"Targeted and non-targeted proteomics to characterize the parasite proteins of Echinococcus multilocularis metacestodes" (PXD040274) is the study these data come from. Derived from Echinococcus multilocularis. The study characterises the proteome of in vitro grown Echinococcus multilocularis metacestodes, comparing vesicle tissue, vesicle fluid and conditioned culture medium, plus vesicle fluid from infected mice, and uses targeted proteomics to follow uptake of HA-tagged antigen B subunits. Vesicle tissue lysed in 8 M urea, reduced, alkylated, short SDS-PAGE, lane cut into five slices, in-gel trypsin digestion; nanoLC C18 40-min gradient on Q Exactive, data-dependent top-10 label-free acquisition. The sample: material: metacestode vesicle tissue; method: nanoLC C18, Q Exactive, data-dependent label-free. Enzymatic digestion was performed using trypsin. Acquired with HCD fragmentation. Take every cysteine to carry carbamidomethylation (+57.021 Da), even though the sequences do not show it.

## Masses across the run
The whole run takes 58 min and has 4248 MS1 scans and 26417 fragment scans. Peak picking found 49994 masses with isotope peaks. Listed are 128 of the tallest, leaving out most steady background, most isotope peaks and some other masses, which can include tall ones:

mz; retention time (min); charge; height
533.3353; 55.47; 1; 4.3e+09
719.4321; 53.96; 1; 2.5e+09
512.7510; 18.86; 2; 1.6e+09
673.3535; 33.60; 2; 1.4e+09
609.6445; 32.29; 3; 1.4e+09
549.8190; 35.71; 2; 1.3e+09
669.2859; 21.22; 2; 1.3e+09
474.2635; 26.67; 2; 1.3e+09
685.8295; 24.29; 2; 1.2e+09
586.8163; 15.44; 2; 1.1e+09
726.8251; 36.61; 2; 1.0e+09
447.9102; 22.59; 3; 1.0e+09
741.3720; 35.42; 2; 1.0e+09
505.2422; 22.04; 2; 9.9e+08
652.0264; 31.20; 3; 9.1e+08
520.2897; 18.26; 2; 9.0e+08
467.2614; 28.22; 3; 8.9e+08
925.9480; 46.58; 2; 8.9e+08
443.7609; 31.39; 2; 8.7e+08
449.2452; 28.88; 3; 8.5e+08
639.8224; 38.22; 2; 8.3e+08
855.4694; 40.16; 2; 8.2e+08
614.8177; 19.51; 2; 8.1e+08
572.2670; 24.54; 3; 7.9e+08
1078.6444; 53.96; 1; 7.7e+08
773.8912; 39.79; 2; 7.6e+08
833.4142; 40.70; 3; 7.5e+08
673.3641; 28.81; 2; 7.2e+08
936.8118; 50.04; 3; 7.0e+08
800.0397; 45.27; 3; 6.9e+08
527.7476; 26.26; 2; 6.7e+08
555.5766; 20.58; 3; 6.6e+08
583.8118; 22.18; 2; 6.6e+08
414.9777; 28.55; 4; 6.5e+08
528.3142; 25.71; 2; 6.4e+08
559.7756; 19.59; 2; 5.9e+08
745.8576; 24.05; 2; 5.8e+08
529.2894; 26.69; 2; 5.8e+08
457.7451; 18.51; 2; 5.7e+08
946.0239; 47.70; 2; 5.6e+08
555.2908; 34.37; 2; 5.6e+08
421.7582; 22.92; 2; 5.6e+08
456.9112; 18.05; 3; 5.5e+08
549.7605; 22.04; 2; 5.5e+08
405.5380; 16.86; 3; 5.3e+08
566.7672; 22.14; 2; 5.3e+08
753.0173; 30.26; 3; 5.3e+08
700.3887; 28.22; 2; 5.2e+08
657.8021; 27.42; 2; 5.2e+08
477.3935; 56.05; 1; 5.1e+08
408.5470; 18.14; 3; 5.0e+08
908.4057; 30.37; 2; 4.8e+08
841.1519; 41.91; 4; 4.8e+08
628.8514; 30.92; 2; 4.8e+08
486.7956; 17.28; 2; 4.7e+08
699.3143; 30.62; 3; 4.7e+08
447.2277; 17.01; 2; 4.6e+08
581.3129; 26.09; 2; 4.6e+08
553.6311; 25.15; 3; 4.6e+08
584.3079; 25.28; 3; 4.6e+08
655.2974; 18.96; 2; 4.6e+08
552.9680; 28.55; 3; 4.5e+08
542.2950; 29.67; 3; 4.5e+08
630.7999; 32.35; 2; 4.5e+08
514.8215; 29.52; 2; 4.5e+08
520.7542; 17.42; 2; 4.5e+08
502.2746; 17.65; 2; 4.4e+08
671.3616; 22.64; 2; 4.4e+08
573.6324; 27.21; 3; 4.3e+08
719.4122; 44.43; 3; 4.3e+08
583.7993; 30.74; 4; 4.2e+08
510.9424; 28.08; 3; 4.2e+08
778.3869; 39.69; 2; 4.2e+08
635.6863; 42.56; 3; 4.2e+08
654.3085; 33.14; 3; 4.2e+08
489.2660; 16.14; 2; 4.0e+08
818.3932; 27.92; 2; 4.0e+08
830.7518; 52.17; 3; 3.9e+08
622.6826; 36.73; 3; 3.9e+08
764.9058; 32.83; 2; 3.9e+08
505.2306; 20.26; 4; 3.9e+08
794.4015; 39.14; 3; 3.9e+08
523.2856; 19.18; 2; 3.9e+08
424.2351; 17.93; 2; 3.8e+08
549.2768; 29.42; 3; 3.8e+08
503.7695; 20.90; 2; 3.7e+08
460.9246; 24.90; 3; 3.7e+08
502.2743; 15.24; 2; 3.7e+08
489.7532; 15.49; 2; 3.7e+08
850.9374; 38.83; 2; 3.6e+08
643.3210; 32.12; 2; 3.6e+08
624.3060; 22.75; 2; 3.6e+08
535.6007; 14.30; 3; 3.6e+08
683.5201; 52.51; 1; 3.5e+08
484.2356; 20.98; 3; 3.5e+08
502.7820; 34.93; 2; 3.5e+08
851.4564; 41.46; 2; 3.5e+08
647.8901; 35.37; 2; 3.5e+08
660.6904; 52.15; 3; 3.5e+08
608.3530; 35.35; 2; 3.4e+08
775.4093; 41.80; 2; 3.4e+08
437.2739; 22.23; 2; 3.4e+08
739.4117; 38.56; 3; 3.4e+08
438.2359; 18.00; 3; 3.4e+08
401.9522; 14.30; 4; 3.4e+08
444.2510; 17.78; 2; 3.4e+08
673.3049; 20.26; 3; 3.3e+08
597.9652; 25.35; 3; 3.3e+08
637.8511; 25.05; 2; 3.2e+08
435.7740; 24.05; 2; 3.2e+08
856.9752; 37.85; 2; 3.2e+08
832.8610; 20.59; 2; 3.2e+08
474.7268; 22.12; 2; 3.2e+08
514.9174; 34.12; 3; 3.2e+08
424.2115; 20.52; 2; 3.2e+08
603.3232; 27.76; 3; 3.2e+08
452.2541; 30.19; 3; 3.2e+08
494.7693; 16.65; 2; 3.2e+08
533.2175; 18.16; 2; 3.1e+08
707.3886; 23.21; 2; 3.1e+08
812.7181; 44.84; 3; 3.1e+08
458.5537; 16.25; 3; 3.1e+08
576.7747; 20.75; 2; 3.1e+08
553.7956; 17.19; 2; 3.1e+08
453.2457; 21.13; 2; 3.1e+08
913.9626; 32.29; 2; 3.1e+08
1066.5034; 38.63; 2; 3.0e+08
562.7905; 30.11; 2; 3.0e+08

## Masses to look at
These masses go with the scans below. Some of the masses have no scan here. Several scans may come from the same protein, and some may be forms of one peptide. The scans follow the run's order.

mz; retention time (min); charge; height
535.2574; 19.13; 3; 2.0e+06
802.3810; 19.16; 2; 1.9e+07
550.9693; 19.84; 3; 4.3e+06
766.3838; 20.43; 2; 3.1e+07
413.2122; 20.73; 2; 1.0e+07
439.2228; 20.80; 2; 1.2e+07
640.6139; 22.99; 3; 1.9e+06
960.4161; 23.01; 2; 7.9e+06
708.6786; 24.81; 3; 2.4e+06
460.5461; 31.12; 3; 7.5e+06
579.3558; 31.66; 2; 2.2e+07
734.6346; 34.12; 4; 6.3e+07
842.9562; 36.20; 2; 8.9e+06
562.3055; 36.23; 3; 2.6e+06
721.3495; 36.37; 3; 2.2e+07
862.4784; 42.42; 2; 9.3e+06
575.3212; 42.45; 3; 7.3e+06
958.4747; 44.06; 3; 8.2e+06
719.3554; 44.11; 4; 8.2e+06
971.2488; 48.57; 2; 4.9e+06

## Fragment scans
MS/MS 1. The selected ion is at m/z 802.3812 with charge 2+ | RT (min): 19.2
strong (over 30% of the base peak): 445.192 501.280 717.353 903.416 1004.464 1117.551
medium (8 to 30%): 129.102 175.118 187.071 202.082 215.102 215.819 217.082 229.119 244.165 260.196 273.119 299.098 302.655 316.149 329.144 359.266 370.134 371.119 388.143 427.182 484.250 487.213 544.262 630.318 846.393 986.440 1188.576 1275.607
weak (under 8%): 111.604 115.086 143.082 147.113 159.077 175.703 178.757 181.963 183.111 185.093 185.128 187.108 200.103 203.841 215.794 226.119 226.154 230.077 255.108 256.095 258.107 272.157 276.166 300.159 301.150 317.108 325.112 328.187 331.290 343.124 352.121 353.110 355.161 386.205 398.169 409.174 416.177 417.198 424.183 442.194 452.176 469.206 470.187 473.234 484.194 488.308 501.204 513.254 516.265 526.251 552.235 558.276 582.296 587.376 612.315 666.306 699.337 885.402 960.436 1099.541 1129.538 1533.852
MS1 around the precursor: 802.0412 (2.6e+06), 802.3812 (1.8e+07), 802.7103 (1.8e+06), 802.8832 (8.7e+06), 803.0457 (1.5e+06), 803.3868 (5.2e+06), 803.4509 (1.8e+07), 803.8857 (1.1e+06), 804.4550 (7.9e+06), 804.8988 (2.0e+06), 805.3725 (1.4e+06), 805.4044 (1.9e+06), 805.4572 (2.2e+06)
Shortlist:
1. VDNSALTGESEPQTR [secure, 99%]
Source protein: Sodium/potassium-transporting ATPase subunit alpha (EmuJ_000342600, A0A068Y2K7)
Assigned peaks: 1004.464 [y9], 903.416 [y8], 501.280 [y4], 1117.551 [y10], 717.353 [y6], 1188.576 [y11], 273.119 [internal NSA], 202.082 [internal NS], 329.144 [b3], 215.102 [b2], 846.393 [y7], 388.143 [internal DNSA], 299.098 [internal DNS-H2O], 1275.607 [y12], 187.071 [internal GE], 175.118 [y1], 986.440 [y9-H2O], 217.082 [internal ES], 630.318 [y5], 484.250 [y4-NH3], 487.213 [b5], 230.077 [internal DN], 1099.541 [y10-H2O], 317.108 [internal DNS], 398.169 [b4-H2O], 416.177 [b4], 355.161 [internal EPQ], 469.206 [b5-H2O], 159.077 [internal SA], 226.119 [internal PQ], 442.194 [internal SEPQ], 276.166 [y2], 187.108 [a2], 386.205 [internal NSAL], 885.402 [y8-H2O], 185.128 [internal AL], 699.337 [y6-H2O], 470.187 [b5-NH3], 612.315 [y5-H2O], 301.150 [a3], 255.108 [internal NSA-H2O], 272.157 [internal SAL]

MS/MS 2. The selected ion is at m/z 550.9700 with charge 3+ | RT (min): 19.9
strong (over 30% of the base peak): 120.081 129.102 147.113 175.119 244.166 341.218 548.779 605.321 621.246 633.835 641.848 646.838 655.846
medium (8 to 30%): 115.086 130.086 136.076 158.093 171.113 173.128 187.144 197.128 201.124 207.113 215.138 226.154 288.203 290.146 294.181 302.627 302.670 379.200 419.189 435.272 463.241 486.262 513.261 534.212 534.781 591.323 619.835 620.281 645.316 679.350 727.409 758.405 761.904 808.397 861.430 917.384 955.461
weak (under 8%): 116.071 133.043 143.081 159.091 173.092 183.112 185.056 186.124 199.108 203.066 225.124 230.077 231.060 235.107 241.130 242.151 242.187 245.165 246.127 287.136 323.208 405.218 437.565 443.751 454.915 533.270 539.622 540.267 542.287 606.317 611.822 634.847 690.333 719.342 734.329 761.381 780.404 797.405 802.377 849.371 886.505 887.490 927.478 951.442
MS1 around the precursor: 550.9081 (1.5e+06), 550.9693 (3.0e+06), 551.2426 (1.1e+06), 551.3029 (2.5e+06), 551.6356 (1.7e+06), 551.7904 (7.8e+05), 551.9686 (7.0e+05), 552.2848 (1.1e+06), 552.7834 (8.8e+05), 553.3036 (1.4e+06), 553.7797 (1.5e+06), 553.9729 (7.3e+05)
Shortlist:
1. TRLDRDGPNALTPPK [secure, 99%]
Source protein: Sodium/potassium-transporting ATPase subunit alpha (EmuJ_000342600, A0A068Y2K7)
Assigned peaks: 129.102 [y1-H2O], 646.838 [b12-H2O^2+], 655.846 [b12^2+], 341.218 [y3], 605.321 [b11^2+], 244.166 [y2], 548.779 [b10^2+], 147.113 [y1], 130.086 [y1-NH3], 513.261 [b9^2+], 379.200 [b6^2+], 226.154 [y2-H2O], 486.262 [b4], 171.113 [y3^2+], 241.130 [b2-NH3], 323.208 [y3-H2O], 540.267 [b10-NH3^2+], 186.124 [b3^2+]
Looks chimeric with: TKDNLDDDLSDEDR, 3+, precursor 550.91. Ions: 175.119 [y1], 290.146 [y2], 419.189 [y3], 534.212 [y4], 621.246 [y5], 734.329 [y6], 917.384 [b8]

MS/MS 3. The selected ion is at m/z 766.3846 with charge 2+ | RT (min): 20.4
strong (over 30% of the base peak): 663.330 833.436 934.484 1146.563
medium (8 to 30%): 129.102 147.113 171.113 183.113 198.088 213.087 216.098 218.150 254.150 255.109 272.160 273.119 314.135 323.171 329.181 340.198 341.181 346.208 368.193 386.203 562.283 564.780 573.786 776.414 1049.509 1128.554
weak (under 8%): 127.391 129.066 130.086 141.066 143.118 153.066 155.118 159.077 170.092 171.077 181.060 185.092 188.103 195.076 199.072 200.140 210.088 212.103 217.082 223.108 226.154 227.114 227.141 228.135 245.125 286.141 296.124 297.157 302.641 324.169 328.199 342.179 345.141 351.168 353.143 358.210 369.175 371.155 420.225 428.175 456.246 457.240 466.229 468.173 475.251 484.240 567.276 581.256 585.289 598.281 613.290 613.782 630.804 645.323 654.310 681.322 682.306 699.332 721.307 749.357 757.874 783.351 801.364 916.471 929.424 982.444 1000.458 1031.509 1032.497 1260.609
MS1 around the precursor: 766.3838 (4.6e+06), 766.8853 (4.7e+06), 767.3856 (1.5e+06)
Shortlist:
1. LGTNPDTGLTSEQAK [secure, 99%]
Source protein: Sodium/potassium-transporting ATPase subunit alpha (EmuJ_000342600, A0A068Y2K7)
Assigned peaks: 1146.563 [y11], 934.484 [y9], 833.436 [y8], 663.330 [y6], 573.786 [y11^2+], 562.283 [y5], 171.113 [b2], 1049.509 [y10], 368.193 [b4-H2O], 254.150 [b3-H2O], 216.098 [internal TN], 272.160 [b3], 213.087 [internal PD], 776.414 [y7], 564.780 [y11-H2O^2+], 255.109 [internal GTN-H2O], 218.150 [y2], 147.113 [y1], 346.208 [y3], 1128.554 [y11-H2O], 129.102 [y1-H2O], 273.119 [internal GTN], 386.203 [b4], 198.088 [internal TN-H2O], 314.135 [internal PDT], 329.181 [y3-NH3], 475.251 [y4], 159.077 [internal GT], 130.086 [y1-NH3], 484.240 [internal PDTGL], 328.199 [y3-H2O], 1260.609 [y12], 185.092 [internal PD-CO], 581.256 [b6-NH3], 369.175 [b4-NH3], 585.289 [internal PDTGLT], 141.066 [internal GT-H2O], 212.103 [internal NP], 916.471 [y9-H2O], 296.124 [internal PDT-H2O], 466.229 [b5-NH3], 143.118 [a2], 188.103 [internal TN-CO], 457.240 [y4-H2O], 598.281 [b6], 200.140 [y2-H2O], 630.804 [y12^2+], 682.306 [b7-NH3], 428.175 [internal TNPD], 1031.509 [y10-H2O], 371.155 [internal PDTG], 217.082 [internal DT], 757.874 [parent-NH3^2+], 699.332 [b7], 345.141 [internal SEQ], 199.072 [internal DT-H2O], 645.323 [y6-H2O], 358.210 [a4]

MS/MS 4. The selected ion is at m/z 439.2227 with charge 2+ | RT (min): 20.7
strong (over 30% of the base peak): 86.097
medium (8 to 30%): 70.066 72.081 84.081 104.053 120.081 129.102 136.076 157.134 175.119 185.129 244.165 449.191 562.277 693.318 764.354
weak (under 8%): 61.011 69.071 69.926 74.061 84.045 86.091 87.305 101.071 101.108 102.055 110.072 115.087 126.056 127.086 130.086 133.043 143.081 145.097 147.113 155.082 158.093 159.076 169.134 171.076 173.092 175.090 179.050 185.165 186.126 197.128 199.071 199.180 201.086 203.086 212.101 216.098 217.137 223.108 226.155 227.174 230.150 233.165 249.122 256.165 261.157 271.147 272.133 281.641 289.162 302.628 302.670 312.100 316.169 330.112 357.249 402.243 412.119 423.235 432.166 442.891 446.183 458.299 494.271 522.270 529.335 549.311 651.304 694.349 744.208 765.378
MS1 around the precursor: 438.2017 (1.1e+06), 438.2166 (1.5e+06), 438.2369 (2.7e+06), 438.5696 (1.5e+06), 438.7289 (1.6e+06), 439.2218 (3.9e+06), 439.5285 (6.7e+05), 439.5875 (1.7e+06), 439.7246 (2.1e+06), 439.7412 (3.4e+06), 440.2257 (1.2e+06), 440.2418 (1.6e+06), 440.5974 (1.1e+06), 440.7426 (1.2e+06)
Shortlist:
1. IAMLCNR [secure, 99%]
Source protein: Sodium/potassium-transporting ATPase subunit alpha (EmuJ_000342600, A0A068Y2K7)
Assigned peaks: 86.097 [imm. L/I], 157.134 [a2], 185.129 [b2], 104.053 [imm. M], 693.318 [y5], 764.354 [y6], 562.277 [y4], 175.119 [y1], 449.191 [y3], 432.166 [y3-NH3], 133.043 [imm. C(cam)], 272.133 [y2-NH3], 175.090 [internal AM-CO], 289.162 [y2], 203.086 [internal AM], 281.641 [y4^2+], 158.093 [y1-NH3], 316.169 [b3]

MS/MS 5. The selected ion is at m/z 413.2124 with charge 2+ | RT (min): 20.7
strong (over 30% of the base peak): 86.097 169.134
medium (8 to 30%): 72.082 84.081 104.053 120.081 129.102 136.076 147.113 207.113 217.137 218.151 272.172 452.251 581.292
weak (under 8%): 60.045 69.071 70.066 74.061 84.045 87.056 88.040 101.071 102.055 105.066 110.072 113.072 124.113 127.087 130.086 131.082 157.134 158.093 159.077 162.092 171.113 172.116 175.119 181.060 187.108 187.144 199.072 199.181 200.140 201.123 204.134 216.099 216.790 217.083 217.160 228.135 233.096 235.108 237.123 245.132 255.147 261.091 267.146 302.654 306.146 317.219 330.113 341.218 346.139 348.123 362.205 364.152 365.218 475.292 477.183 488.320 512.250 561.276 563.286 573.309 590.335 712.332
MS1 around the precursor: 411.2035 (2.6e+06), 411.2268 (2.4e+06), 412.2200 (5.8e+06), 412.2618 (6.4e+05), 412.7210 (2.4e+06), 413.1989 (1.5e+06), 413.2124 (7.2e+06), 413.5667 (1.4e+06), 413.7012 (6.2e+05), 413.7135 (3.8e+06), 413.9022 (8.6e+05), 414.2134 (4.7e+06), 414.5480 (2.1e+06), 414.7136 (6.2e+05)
Shortlist:
1. IMESFAK [secure, 99%]
Source protein: Sodium/potassium-transporting ATPase subunit alpha (EmuJ_000342600, A0A068Y2K7)
Assigned peaks: 86.097 [imm. L/I], 217.137 [a2], 120.081 [imm. F], 207.113 [internal SF-CO], 129.102 [y1-H2O], 218.151 [y2], 147.113 [y1], 84.081 [imm. K-NH3], 104.053 [imm. M], 581.292 [y5], 452.251 [y4], 712.332 [y6], 60.045 [imm. S], 346.139 [internal ESF-H2O], 365.218 [y3], 200.140 [y2-H2O], 130.086 [y1-NH3], 235.108 [internal SF], 563.286 [y5-H2O], 102.055 [imm. E], 261.091 [internal ME], 245.132 [b2], 348.123 [internal MES], 84.045 [imm. E-H2O], 364.152 [internal ESF], 233.096 [internal ME-CO], 199.072 [internal ES-H2O], 330.113 [internal MES-H2O], 217.083 [internal ES], 201.123 [y2-NH3], 306.146 [internal SFA]

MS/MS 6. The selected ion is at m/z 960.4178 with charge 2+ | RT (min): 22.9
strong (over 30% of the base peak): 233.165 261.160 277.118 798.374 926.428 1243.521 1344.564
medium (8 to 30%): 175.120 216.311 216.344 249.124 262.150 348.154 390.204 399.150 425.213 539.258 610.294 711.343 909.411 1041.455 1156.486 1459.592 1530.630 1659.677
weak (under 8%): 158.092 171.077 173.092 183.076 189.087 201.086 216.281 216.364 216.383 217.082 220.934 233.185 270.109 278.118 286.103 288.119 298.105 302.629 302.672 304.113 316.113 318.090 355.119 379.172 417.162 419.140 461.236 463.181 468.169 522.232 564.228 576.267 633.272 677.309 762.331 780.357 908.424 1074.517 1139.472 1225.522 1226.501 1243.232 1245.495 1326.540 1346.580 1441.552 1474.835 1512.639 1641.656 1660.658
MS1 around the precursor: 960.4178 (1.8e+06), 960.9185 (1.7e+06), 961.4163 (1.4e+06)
Shortlist:
1. IFEADTSDDQSTANYSR [secure, 99%]
Source protein: Sodium/potassium-transporting ATPase subunit alpha (EmuJ_000342600, A0A068Y2K7)
Assigned peaks: 233.165 [a2], 261.160 [b2], 1243.521 [y11], 798.374 [y7], 277.118 [internal FE], 1344.564 [y12], 926.428 [y8], 1041.455 [y9], 610.294 [y5], 1156.486 [y10], 1459.592 [y13], 390.204 [b3], 1530.630 [y14], 539.258 [y4], 711.343 [y6], 425.213 [y3], 262.150 [y2], 348.154 [internal FEA], 249.124 [internal FE-CO], 909.411 [y8-NH3], 175.120 [y1], 1659.677 [y15], 298.105 [internal EAD-H2O], 217.082 [internal DT], 463.181 [internal FEAD], 316.113 [internal EAD], 288.119 [internal ADT], 1512.639 [y14-H2O], 189.087 [internal TS], 1641.656 [b15-NH3], 173.092 [internal TA], 417.162 [internal EADT], 183.076 [internal EA-H2O], 286.103 [internal DTS-H2O], 576.267 [b5], 908.424 [y8-H2O], 201.086 [internal EA], 1139.472 [y10-NH3], 158.092 [y1-NH3], 1326.540 [y12-H2O], 419.140 [internal DTSD], 522.232 [y4-NH3], 780.357 [y7-H2O], 1226.501 [y11-NH3], 171.077 [internal TS-H2O], 677.309 [b6], 270.109 [internal ADT-H2O], 1225.522 [y11-H2O], 461.236 [b4], 304.113 [internal DTS]

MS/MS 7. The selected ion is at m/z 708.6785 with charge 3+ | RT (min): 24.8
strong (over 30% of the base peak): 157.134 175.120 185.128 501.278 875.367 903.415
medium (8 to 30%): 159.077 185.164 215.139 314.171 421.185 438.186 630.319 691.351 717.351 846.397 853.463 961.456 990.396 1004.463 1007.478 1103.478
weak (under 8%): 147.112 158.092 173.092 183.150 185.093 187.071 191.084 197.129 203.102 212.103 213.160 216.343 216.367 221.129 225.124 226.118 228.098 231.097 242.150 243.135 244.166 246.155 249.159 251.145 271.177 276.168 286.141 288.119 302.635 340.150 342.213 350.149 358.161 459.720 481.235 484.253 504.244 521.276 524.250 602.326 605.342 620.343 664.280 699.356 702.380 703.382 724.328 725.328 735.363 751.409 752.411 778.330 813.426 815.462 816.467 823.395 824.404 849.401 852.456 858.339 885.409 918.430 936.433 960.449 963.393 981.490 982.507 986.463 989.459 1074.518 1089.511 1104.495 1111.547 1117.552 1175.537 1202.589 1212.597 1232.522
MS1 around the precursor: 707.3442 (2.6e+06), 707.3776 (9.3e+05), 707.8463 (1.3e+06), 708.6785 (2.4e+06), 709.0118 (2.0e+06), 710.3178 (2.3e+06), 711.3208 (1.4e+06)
Relative to scan 1, the neutral mass is about 520.27 Da heavier. Shared peaks include that scan's y2, y4, y5, y6, y7, y8, y9 and y10. Moved by the same mass: scan 1's b2 to 735.363 (b7 here), b3 to 849.401 (b8 here), b4 to 936.433 (b9 here), b5 to 1007.478 (b10 here).
Shortlist:
1. ASSFKVDNSALTGESEPQTR [secure, 99%]
Source protein: Sodium/potassium-transporting ATPase subunit alpha (EmuJ_000342600, A0A068Y2K7)
Assigned peaks: 501.278 [y4], 903.415 [y8], 175.120 [y1], 717.351 [y6], 1004.463 [y9], 1007.478 [b10], 159.077 [b2], 846.397 [y7], 630.319 [y5], 484.253 [y4-NH3], 936.433 [b9], 251.145 [y4^2+], 602.326 [b6-H2O], 849.401 [b8], 989.459 [b10-H2O], 276.168 [y2], 158.092 [y1-NH3], 1117.552 [y10], 288.119 [internal TGE], 620.343 [b6], 986.463 [y9-H2O], 918.430 [b9-H2O], 735.363 [b7], 885.409 [y8-H2O], 504.244 [b10^2+], 228.098 [b3-H2O], 459.720 [b9-H2O^2+], 521.276 [b5]
Looks chimeric with: ALELDPNCEEAR, 2+, precursor 708.82. Ions: 185.128 [b2], 246.155 [y2], 314.171 [b3], 875.367 [y7], 990.396 [y8], 1103.478 [y9], 1232.522 [y10]

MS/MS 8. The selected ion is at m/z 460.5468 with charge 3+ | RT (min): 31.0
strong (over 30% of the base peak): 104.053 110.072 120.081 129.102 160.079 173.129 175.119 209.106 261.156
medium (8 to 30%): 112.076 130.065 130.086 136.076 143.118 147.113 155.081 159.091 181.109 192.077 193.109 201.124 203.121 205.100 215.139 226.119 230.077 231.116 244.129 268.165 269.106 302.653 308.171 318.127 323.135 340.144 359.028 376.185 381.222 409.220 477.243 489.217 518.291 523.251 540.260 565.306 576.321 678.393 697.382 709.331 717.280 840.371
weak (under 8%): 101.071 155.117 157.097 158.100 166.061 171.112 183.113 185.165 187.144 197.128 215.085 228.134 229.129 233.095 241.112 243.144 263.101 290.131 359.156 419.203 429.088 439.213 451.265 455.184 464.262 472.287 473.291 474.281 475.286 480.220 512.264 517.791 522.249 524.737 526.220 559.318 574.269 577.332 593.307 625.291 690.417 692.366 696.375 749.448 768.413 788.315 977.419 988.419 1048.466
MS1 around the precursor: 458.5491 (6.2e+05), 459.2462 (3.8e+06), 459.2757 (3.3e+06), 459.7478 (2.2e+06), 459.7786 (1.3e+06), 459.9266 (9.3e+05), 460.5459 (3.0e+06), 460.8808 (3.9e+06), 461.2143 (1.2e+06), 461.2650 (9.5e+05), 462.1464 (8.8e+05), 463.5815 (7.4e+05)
Shortlist:
1. MTVAHMWFDNK [secure, 99%]
Source protein: Sodium/potassium-transporting ATPase subunit alpha (EmuJ_000342600, A0A068Y2K7)
Assigned peaks: 104.053 [imm. M], 129.102 [y1-H2O], 110.072 [imm. H], 261.156 [y2], 120.081 [imm. F], 147.113 [y1], 205.100 [a2], 840.371 [y6], 130.086 [y1-NH3], 340.144 [internal AHM], 308.171 [internal VAH], 244.129 [y2-NH3], 523.251 [y4], 709.331 [y5], 159.091 [imm. W], 376.185 [y3], 409.220 [internal TVAH], 489.217 [y7^2+], 540.260 [b5], 524.737 [y8^2+], 233.095 [b2], 243.144 [y2-H2O], 512.264 [a5], 215.085 [b2-H2O], 526.220 [internal AHMW], 439.213 [internal VAHM], 574.269 [y9^2+], 1048.466 [y8], 359.156 [y3-NH3], 522.249 [b5-H2O], 455.184 [internal HMW]

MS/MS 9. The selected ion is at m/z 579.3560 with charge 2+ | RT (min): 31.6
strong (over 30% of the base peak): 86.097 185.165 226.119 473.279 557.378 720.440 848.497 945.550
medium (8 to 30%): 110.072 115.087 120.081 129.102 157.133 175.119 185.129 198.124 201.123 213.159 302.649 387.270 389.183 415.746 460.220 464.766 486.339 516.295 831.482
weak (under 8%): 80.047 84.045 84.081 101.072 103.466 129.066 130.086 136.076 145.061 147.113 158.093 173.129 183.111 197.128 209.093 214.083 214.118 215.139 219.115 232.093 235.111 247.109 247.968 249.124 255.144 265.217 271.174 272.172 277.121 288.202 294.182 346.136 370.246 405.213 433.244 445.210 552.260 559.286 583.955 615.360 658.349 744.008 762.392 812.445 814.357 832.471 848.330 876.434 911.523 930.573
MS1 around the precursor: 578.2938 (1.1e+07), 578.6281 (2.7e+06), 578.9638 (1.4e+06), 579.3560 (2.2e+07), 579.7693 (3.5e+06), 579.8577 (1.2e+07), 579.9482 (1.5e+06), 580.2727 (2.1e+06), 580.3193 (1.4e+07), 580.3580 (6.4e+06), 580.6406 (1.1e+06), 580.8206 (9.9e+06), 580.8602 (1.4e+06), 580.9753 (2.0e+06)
Shortlist:
1. LVPQYAVVIR [secure, 99%]
Source protein: Sodium/potassium-transporting ATPase subunit alpha (EmuJ_000342600, A0A068Y2K7)
Assigned peaks: 720.440 [y6], 226.119 [internal PQ], 86.097 [imm. L/I], 185.165 [a2], 945.550 [y8], 473.279 [y8^2+], 848.497 [y7], 557.378 [y5], 464.766 [y8-NH3^2+], 198.124 [internal PQ-CO], 175.119 [y1], 387.270 [y3], 486.339 [y4], 213.159 [b2], 389.183 [internal PQY], 460.220 [internal PQYA], 136.076 [imm. Y], 101.072 [imm. Q], 288.202 [y2], 433.244 [internal YAVV], 84.045 [imm. Q-NH3], 559.286 [internal PQYAV], 197.128 [internal VP], 271.174 [y2-NH3], 370.246 [y3-NH3], 158.093 [y1-NH3]

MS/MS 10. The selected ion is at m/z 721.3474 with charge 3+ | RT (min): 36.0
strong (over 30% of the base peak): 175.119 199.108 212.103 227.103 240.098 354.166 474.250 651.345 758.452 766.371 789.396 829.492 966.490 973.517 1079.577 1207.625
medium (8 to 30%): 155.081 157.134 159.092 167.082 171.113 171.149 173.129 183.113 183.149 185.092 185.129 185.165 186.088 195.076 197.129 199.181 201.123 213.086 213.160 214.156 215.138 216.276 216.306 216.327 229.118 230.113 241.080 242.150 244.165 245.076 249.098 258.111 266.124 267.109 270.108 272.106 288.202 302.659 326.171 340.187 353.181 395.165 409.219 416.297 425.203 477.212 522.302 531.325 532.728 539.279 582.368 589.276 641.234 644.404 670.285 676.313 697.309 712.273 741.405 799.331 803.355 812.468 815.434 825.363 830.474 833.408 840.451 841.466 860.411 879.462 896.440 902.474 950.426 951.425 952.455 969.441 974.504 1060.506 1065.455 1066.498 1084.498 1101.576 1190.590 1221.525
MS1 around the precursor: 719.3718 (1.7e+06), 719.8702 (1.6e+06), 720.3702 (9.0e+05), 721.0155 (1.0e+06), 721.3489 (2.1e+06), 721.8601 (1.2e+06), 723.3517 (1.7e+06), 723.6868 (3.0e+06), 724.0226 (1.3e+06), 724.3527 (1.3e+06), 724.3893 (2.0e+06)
Shortlist:
1. QELAMDEHQISLDELYAR selected as M+1 [secure, 99%]
Source protein: Sodium/potassium-transporting ATPase subunit alpha (EmuJ_000342600, A0A068Y2K7)
Assigned peaks: 966.490 [y8], 175.119 [y1], 1079.577 [y9], 766.371 [y6], 651.345 [y5], 354.166 [b3-NH3], 1207.625 [y10], 240.098 [b2-H2O], 258.111 [b2], 670.285 [b6-H2O], 879.462 [y7], 230.113 [a2], 241.080 [b2-NH3], 589.276 [b10-H2O^2+], 522.302 [y4], 326.171 [y5^2+], 425.203 [b4-NH3], 532.728 [b9-H2O^2+], 409.219 [y3], 799.331 [b7-H2O], 952.455 [y16^2+], 395.165 [internal EHQ], 353.181 [b3-H2O], 1190.590 [y10-NH3], 860.411 [y14^2+]

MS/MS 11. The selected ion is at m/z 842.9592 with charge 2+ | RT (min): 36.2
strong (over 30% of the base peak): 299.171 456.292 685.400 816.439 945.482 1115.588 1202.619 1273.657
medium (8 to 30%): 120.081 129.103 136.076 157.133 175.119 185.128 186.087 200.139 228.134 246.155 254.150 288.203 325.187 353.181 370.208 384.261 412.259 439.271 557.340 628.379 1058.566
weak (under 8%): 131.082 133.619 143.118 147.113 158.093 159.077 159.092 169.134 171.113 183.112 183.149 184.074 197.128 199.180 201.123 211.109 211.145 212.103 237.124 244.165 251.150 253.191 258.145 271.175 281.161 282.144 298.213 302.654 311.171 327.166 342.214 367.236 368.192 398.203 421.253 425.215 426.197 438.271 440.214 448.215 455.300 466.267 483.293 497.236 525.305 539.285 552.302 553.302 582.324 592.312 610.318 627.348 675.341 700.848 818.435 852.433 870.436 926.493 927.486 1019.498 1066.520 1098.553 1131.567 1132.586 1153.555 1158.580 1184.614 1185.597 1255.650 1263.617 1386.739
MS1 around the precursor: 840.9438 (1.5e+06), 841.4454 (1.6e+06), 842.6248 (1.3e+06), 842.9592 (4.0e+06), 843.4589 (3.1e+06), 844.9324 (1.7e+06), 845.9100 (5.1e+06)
Shortlist:
1. IANLASGLEMGATPIAR [secure, 99%]
Source protein: Sodium/potassium-transporting ATPase subunit alpha (EmuJ_000342600, A0A068Y2K7)
Assigned peaks: 299.171 [b3], 1202.619 [y12], 1273.657 [y13], 945.482 [y9], 1115.588 [y11], 816.439 [y8], 685.400 [y7], 456.292 [y4], 185.128 [b2], 175.119 [y1], 370.208 [internal ANLA], 200.139 [internal NL-CO], 228.134 [internal NL], 1058.566 [y10], 186.087 [internal AN], 246.155 [y2], 557.340 [y5], 157.133 [a2], 384.261 [a4], 412.259 [b4], 439.271 [y4-NH3], 628.379 [y6], 1386.739 [y14], 183.149 [internal PI-CO], 211.145 [internal PI], 171.113 [internal GL], 1184.614 [y12-H2O], 610.318 [b7-NH3], 271.175 [a3], 553.302 [b6-NH3], 327.166 [internal GATP], 483.293 [b5], 1255.650 [y13-H2O], 1098.553 [y11-NH3], 627.348 [b7], 158.093 [y1-NH3], 282.144 [b3-NH3], 1185.597 [y12-NH3], 143.118 [internal GL-CO], 159.077 [internal AS], 342.214 [y3-NH3], 131.082 [internal AS-CO], 466.267 [b5-NH3], 455.300 [a5], 281.161 [b3-H2O], 258.145 [internal SGL]

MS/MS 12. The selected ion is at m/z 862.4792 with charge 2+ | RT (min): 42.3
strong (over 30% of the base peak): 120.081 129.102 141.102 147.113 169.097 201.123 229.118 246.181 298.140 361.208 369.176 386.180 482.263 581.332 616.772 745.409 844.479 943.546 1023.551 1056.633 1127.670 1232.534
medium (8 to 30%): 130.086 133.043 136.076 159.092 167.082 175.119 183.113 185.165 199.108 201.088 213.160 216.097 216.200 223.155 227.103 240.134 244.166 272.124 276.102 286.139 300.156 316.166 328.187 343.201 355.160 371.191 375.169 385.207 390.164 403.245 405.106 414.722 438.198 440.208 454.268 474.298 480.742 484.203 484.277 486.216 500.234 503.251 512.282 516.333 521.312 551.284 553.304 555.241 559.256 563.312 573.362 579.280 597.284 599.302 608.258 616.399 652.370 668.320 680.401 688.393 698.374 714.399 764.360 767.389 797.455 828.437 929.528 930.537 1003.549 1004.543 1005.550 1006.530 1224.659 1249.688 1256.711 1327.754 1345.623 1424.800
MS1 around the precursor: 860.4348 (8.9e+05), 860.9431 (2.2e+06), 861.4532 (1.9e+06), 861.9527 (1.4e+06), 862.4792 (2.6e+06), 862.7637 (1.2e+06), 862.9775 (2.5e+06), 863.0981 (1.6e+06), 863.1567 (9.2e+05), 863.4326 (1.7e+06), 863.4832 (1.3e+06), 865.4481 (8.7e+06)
Shortlist:
1. IDAPAEALVVGDVIDVK [secure, 99%]
Source protein: Sodium/potassium-transporting ATPase subunit alpha (EmuJ_000342600, A0A068Y2K7)
Assigned peaks: 229.118 [b2], 844.479 [y8], 369.176 [internal APAE], 745.409 [y7], 943.546 [y9], 298.140 [internal PAE], 1056.633 [y10], 129.102 [y1-H2O], 147.113 [y1], 482.263 [internal PAEAL], 201.123 [a2], 246.181 [y2], 1127.670 [y11], 581.332 [internal PAEALV], 361.208 [y3], 573.362 [y5], 272.124 [internal AEA], 130.086 [y1-NH3], 300.156 [b3], 668.320 [b7], 474.298 [y4], 1256.711 [y12], 371.191 [internal VVGD], 328.187 [internal DVI], 1327.754 [y13], 240.134 [internal APA], 385.207 [internal AEAL], 1424.800 [y14], 688.393 [y6], 579.280 [b6-H2O], 355.160 [internal DAPA], 343.201 [y3-H2O], 597.284 [b6]

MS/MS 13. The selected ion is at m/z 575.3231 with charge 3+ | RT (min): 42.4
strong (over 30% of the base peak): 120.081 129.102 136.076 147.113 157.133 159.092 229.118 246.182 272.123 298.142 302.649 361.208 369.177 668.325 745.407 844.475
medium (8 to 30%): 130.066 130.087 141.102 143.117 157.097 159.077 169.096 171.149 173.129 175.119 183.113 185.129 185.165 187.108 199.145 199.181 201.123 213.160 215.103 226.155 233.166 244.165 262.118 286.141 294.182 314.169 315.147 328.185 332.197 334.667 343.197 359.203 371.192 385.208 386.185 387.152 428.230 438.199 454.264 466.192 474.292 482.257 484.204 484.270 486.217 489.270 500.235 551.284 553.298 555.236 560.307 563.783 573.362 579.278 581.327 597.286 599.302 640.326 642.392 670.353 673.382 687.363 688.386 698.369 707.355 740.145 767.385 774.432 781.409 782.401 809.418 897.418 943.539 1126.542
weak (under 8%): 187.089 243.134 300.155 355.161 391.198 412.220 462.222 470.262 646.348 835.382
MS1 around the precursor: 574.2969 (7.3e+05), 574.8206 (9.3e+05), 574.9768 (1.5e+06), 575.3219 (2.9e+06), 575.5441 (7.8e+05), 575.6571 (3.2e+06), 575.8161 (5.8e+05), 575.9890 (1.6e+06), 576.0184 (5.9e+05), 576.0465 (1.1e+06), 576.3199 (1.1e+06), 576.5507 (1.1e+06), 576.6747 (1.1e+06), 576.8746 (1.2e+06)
The same neutral mass as scan 12, at another charge and at about the same time. Recurring here: scan 12's y2, y3, y4, y5, y6, y7, y8 and y9.
Shortlist:
1. IDAPAEALVVGDVIDVK [secure, 99%]
Source protein: Sodium/potassium-transporting ATPase subunit alpha (EmuJ_000342600, A0A068Y2K7)
Assigned peaks: 745.407 [y7], 844.475 [y8], 369.177 [internal APAE], 668.325 [b7], 147.113 [y1], 246.182 [y2], 129.102 [y1-H2O], 272.123 [internal AEA], 361.208 [y3], 298.142 [internal PAE], 229.118 [b2], 573.362 [y5], 201.123 [a2], 130.087 [y1-NH3], 371.192 [internal VVGD], 597.286 [b6], 781.409 [b8], 385.208 [internal AEAL], 343.197 [y3-H2O], 482.257 [internal PAEAL], 688.386 [y6], 474.292 [y4], 943.539 [y9], 579.278 [b6-H2O], 328.185 [internal DVI], 640.326 [a7], 581.327 [internal PAEALV], 314.169 [internal EAL], 355.161 [internal DAPA], 300.155 [b3]

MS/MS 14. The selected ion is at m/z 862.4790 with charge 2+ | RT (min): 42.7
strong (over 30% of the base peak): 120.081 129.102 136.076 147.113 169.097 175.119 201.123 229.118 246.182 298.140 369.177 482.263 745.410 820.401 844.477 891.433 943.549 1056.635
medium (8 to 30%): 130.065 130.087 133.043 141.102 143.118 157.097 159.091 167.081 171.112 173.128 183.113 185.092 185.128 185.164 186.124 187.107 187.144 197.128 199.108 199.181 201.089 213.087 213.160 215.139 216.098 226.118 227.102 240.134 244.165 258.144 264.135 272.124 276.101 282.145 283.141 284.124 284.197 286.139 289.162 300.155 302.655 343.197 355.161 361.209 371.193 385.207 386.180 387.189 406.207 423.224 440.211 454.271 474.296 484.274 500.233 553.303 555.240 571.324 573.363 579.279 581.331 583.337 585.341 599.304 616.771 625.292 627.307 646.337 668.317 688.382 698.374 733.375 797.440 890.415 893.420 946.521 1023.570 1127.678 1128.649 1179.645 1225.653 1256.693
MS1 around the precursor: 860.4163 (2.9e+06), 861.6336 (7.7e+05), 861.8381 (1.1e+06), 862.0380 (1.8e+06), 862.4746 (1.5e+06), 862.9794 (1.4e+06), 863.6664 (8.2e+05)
Same precursor as scan 12 and at about the same time. Recurring here: that scan's y5, y6, y7, y8, y9, y10, y11 and y12.
Shortlist:
1. IDAPAEALVVGDVIDVK [secure, 99%]
Source protein: Sodium/potassium-transporting ATPase subunit alpha (EmuJ_000342600, A0A068Y2K7)
Assigned peaks: 129.102 [y1-H2O], 369.177 [internal APAE], 298.140 [internal PAE], 229.118 [b2], 844.477 [y8], 745.410 [y7], 943.549 [y9], 147.113 [y1], 201.123 [a2], 246.182 [y2], 482.263 [internal PAEAL], 1056.635 [y10], 361.209 [y3], 1127.678 [y11], 581.331 [internal PAEALV], 272.124 [internal AEA], 130.087 [y1-NH3], 573.363 [y5], 371.193 [internal VVGD], 300.155 [b3], 474.296 [y4], 385.207 [internal AEAL], 240.134 [internal APA], 668.317 [b7], 579.279 [b6-H2O], 1256.693 [y12], 284.124 [internal DAP], 688.382 [y6], 282.145 [b3-H2O], 284.197 [internal ALV], 343.197 [y3-H2O], 355.161 [internal DAPA]

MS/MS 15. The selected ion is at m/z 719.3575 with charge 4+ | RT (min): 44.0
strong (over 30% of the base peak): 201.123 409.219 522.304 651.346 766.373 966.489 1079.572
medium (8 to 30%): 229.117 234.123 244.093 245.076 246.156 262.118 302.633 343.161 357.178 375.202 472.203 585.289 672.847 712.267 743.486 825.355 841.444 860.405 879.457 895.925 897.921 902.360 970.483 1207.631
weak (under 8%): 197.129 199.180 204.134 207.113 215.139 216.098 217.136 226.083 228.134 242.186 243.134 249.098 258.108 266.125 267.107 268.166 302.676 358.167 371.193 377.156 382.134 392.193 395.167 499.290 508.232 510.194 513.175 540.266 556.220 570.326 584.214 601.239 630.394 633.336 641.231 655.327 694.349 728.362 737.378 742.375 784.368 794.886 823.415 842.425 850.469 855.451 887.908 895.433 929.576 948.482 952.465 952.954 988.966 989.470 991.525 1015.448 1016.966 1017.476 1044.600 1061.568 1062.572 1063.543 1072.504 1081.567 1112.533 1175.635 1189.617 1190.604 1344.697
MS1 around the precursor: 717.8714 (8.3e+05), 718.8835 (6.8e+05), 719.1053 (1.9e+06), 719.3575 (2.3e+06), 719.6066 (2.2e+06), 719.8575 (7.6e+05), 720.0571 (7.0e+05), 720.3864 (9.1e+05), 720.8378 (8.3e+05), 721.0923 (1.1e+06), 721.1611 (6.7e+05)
Shortlist:
1. DLNELKQELAMDEHQISLDELYAR selected as M+1 [secure, 99%]
Source protein: Sodium/potassium-transporting ATPase subunit alpha (EmuJ_000342600, A0A068Y2K7)
Assigned peaks: 201.123 [a2], 966.489 [y8], 409.219 [y3], 766.373 [y6], 1079.572 [y9], 651.346 [y5], 522.304 [y4], 970.483 [b8], 244.093 [internal NE], 1207.631 [y10], 895.925 [y15^2+], 229.117 [b2], 472.203 [b4], 879.457 [y7], 246.156 [y2], 357.178 [internal LNE], 897.921 [b15^2+], 245.076 [internal DE], 672.847 [y11^2+], 841.444 [b7], 860.405 [y14^2+], 585.289 [b5], 343.161 [b3], 952.465 [y16^2+], 1062.572 [y9-H2O iso1], 267.107 [internal EH], 266.125 [internal HQ], 226.083 [internal NE-H2O], 989.470 [b17-NH3^2+], 1190.604 [y10-NH3], 1072.504 [y18-NH3^2+], 1061.568 [y9-H2O], 395.167 [internal EHQ], 510.194 [internal DEHQ], 499.290 [internal ELKQ], 249.098 [internal EH-H2O], 392.193 [y3-NH3], 728.362 [y12-H2O^2+], 258.108 [internal QE], 1344.697 [y11], 216.098 [internal NE-CO], 242.186 [internal LK], 633.336 [y5-H2O], 794.886 [y13^2+], 215.139 [internal EL-CO], 948.482 [y8-H2O], 382.134 [internal DEH], 1189.617 [y10-H2O], 988.966 [b17-H2O^2+], 377.156 [internal EHQ-H2O], 243.134 [internal EL], 228.134 [internal LN], 513.175 [internal MDEH], 371.193 [internal QEL]

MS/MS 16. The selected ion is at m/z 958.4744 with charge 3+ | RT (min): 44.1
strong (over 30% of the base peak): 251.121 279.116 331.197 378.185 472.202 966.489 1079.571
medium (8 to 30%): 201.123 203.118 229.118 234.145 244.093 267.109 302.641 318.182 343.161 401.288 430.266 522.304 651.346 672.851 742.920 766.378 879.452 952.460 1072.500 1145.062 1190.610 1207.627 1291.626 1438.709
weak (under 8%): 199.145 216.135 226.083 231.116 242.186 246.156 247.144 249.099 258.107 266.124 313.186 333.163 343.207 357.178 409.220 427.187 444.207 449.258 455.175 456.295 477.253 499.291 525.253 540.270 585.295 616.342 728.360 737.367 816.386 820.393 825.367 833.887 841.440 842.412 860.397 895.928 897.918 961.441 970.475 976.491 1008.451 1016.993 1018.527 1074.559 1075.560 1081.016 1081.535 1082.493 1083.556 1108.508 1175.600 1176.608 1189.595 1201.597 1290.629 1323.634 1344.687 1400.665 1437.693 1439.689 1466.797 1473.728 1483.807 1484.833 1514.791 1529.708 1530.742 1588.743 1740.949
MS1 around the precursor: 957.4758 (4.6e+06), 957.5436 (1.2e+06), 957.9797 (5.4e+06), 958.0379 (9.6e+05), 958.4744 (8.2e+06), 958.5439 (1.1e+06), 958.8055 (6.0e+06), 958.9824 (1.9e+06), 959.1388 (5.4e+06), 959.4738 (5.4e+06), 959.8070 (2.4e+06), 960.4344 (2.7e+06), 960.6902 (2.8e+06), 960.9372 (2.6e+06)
Shortlist:
1. DLNELKQELAMDEHQISLDELYAR [secure, 99%]
Source protein: Sodium/potassium-transporting ATPase subunit alpha (EmuJ_000342600, A0A068Y2K7)
Assigned peaks: 966.489 [y8], 1079.571 [y9], 472.202 [b4], 1207.627 [y10], 201.123 [a2], 651.346 [y5], 1072.500 [y18-NH3^2+], 343.161 [b3], 229.118 [b2], 522.304 [y4], 766.378 [y6], 1190.610 [y10-NH3], 672.851 [y11^2+], 952.460 [y16^2+], 1145.062 [y19^2+], 879.452 [y7], 357.178 [internal LNE], 1344.687 [y11], 841.440 [b7], 897.918 [b15^2+], 409.220 [y3], 1473.728 [y12], 1588.743 [y13], 1016.993 [y17^2+], 1400.665 [b12], 825.367 [b14-NH3^2+], 860.397 [y14^2+], 970.475 [b8], 833.887 [b14^2+], 1081.016 [y18^2+], 455.175 [b4-NH3], 444.207 [a4], 728.360 [y12-H2O^2+], 246.156 [y2], 895.928 [y15^2+], 1529.708 [b13], 737.367 [y12^2+], 585.295 [b5], 1083.556 [b9], 1201.597 [y20^2+]

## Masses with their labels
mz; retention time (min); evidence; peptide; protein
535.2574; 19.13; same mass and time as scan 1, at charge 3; VDNSALTGESEPQTR; Sodium/potassium-transporting ATPase subunit alpha (A0A068Y2K7)
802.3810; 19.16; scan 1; VDNSALTGESEPQTR; Sodium/potassium-transporting ATPase subunit alpha (A0A068Y2K7)
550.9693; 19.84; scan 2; TRLDRDGPNALTPPK; Sodium/potassium-transporting ATPase subunit alpha (A0A068Y2K7)
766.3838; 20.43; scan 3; LGTNPDTGLTSEQAK; Sodium/potassium-transporting ATPase subunit alpha (A0A068Y2K7)
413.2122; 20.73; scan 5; IMESFAK; Sodium/potassium-transporting ATPase subunit alpha (A0A068Y2K7)
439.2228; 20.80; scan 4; IAMLCNR; Sodium/potassium-transporting ATPase subunit alpha (A0A068Y2K7)
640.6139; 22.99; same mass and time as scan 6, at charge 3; IFEADTSDDQSTANYSR; Sodium/potassium-transporting ATPase subunit alpha (A0A068Y2K7)
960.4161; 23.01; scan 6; IFEADTSDDQSTANYSR; Sodium/potassium-transporting ATPase subunit alpha (A0A068Y2K7)
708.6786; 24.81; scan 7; ASSFKVDNSALTGESEPQTR; Sodium/potassium-transporting ATPase subunit alpha (A0A068Y2K7)
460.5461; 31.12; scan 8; MTVAHMWFDNK; Sodium/potassium-transporting ATPase subunit alpha (A0A068Y2K7)
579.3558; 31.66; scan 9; LVPQYAVVIR; Sodium/potassium-transporting ATPase subunit alpha (A0A068Y2K7)
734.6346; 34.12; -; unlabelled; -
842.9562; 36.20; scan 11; IANLASGLEMGATPIAR; Sodium/potassium-transporting ATPase subunit alpha (A0A068Y2K7)
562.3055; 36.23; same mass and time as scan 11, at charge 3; IANLASGLEMGATPIAR; Sodium/potassium-transporting ATPase subunit alpha (A0A068Y2K7)
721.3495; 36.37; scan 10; QELAMDEHQISLDELYAR selected as M+1; Sodium/potassium-transporting ATPase subunit alpha (A0A068Y2K7)
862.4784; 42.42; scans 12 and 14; IDAPAEALVVGDVIDVK; Sodium/potassium-transporting ATPase subunit alpha (A0A068Y2K7)
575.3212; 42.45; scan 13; IDAPAEALVVGDVIDVK; Sodium/potassium-transporting ATPase subunit alpha (A0A068Y2K7)
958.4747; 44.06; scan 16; DLNELKQELAMDEHQISLDELYAR; Sodium/potassium-transporting ATPase subunit alpha (A0A068Y2K7)
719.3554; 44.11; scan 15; DLNELKQELAMDEHQISLDELYAR selected as M+1; Sodium/potassium-transporting ATPase subunit alpha (A0A068Y2K7)
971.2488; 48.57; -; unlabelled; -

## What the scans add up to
- Scans 1, 2, 3, 4, 5, 6, 7, 8, 9, 10, 11, 12, 13, 14, 15 and 16: 13 peptides of Sodium/potassium-transporting ATPase subunit alpha (EmuJ_000342600, A0A068Y2K7). These scans cover residues 34-87, 160-176, 181-197, 211-230, 273-289, 389-416 and 427-433 of its 1026 residues.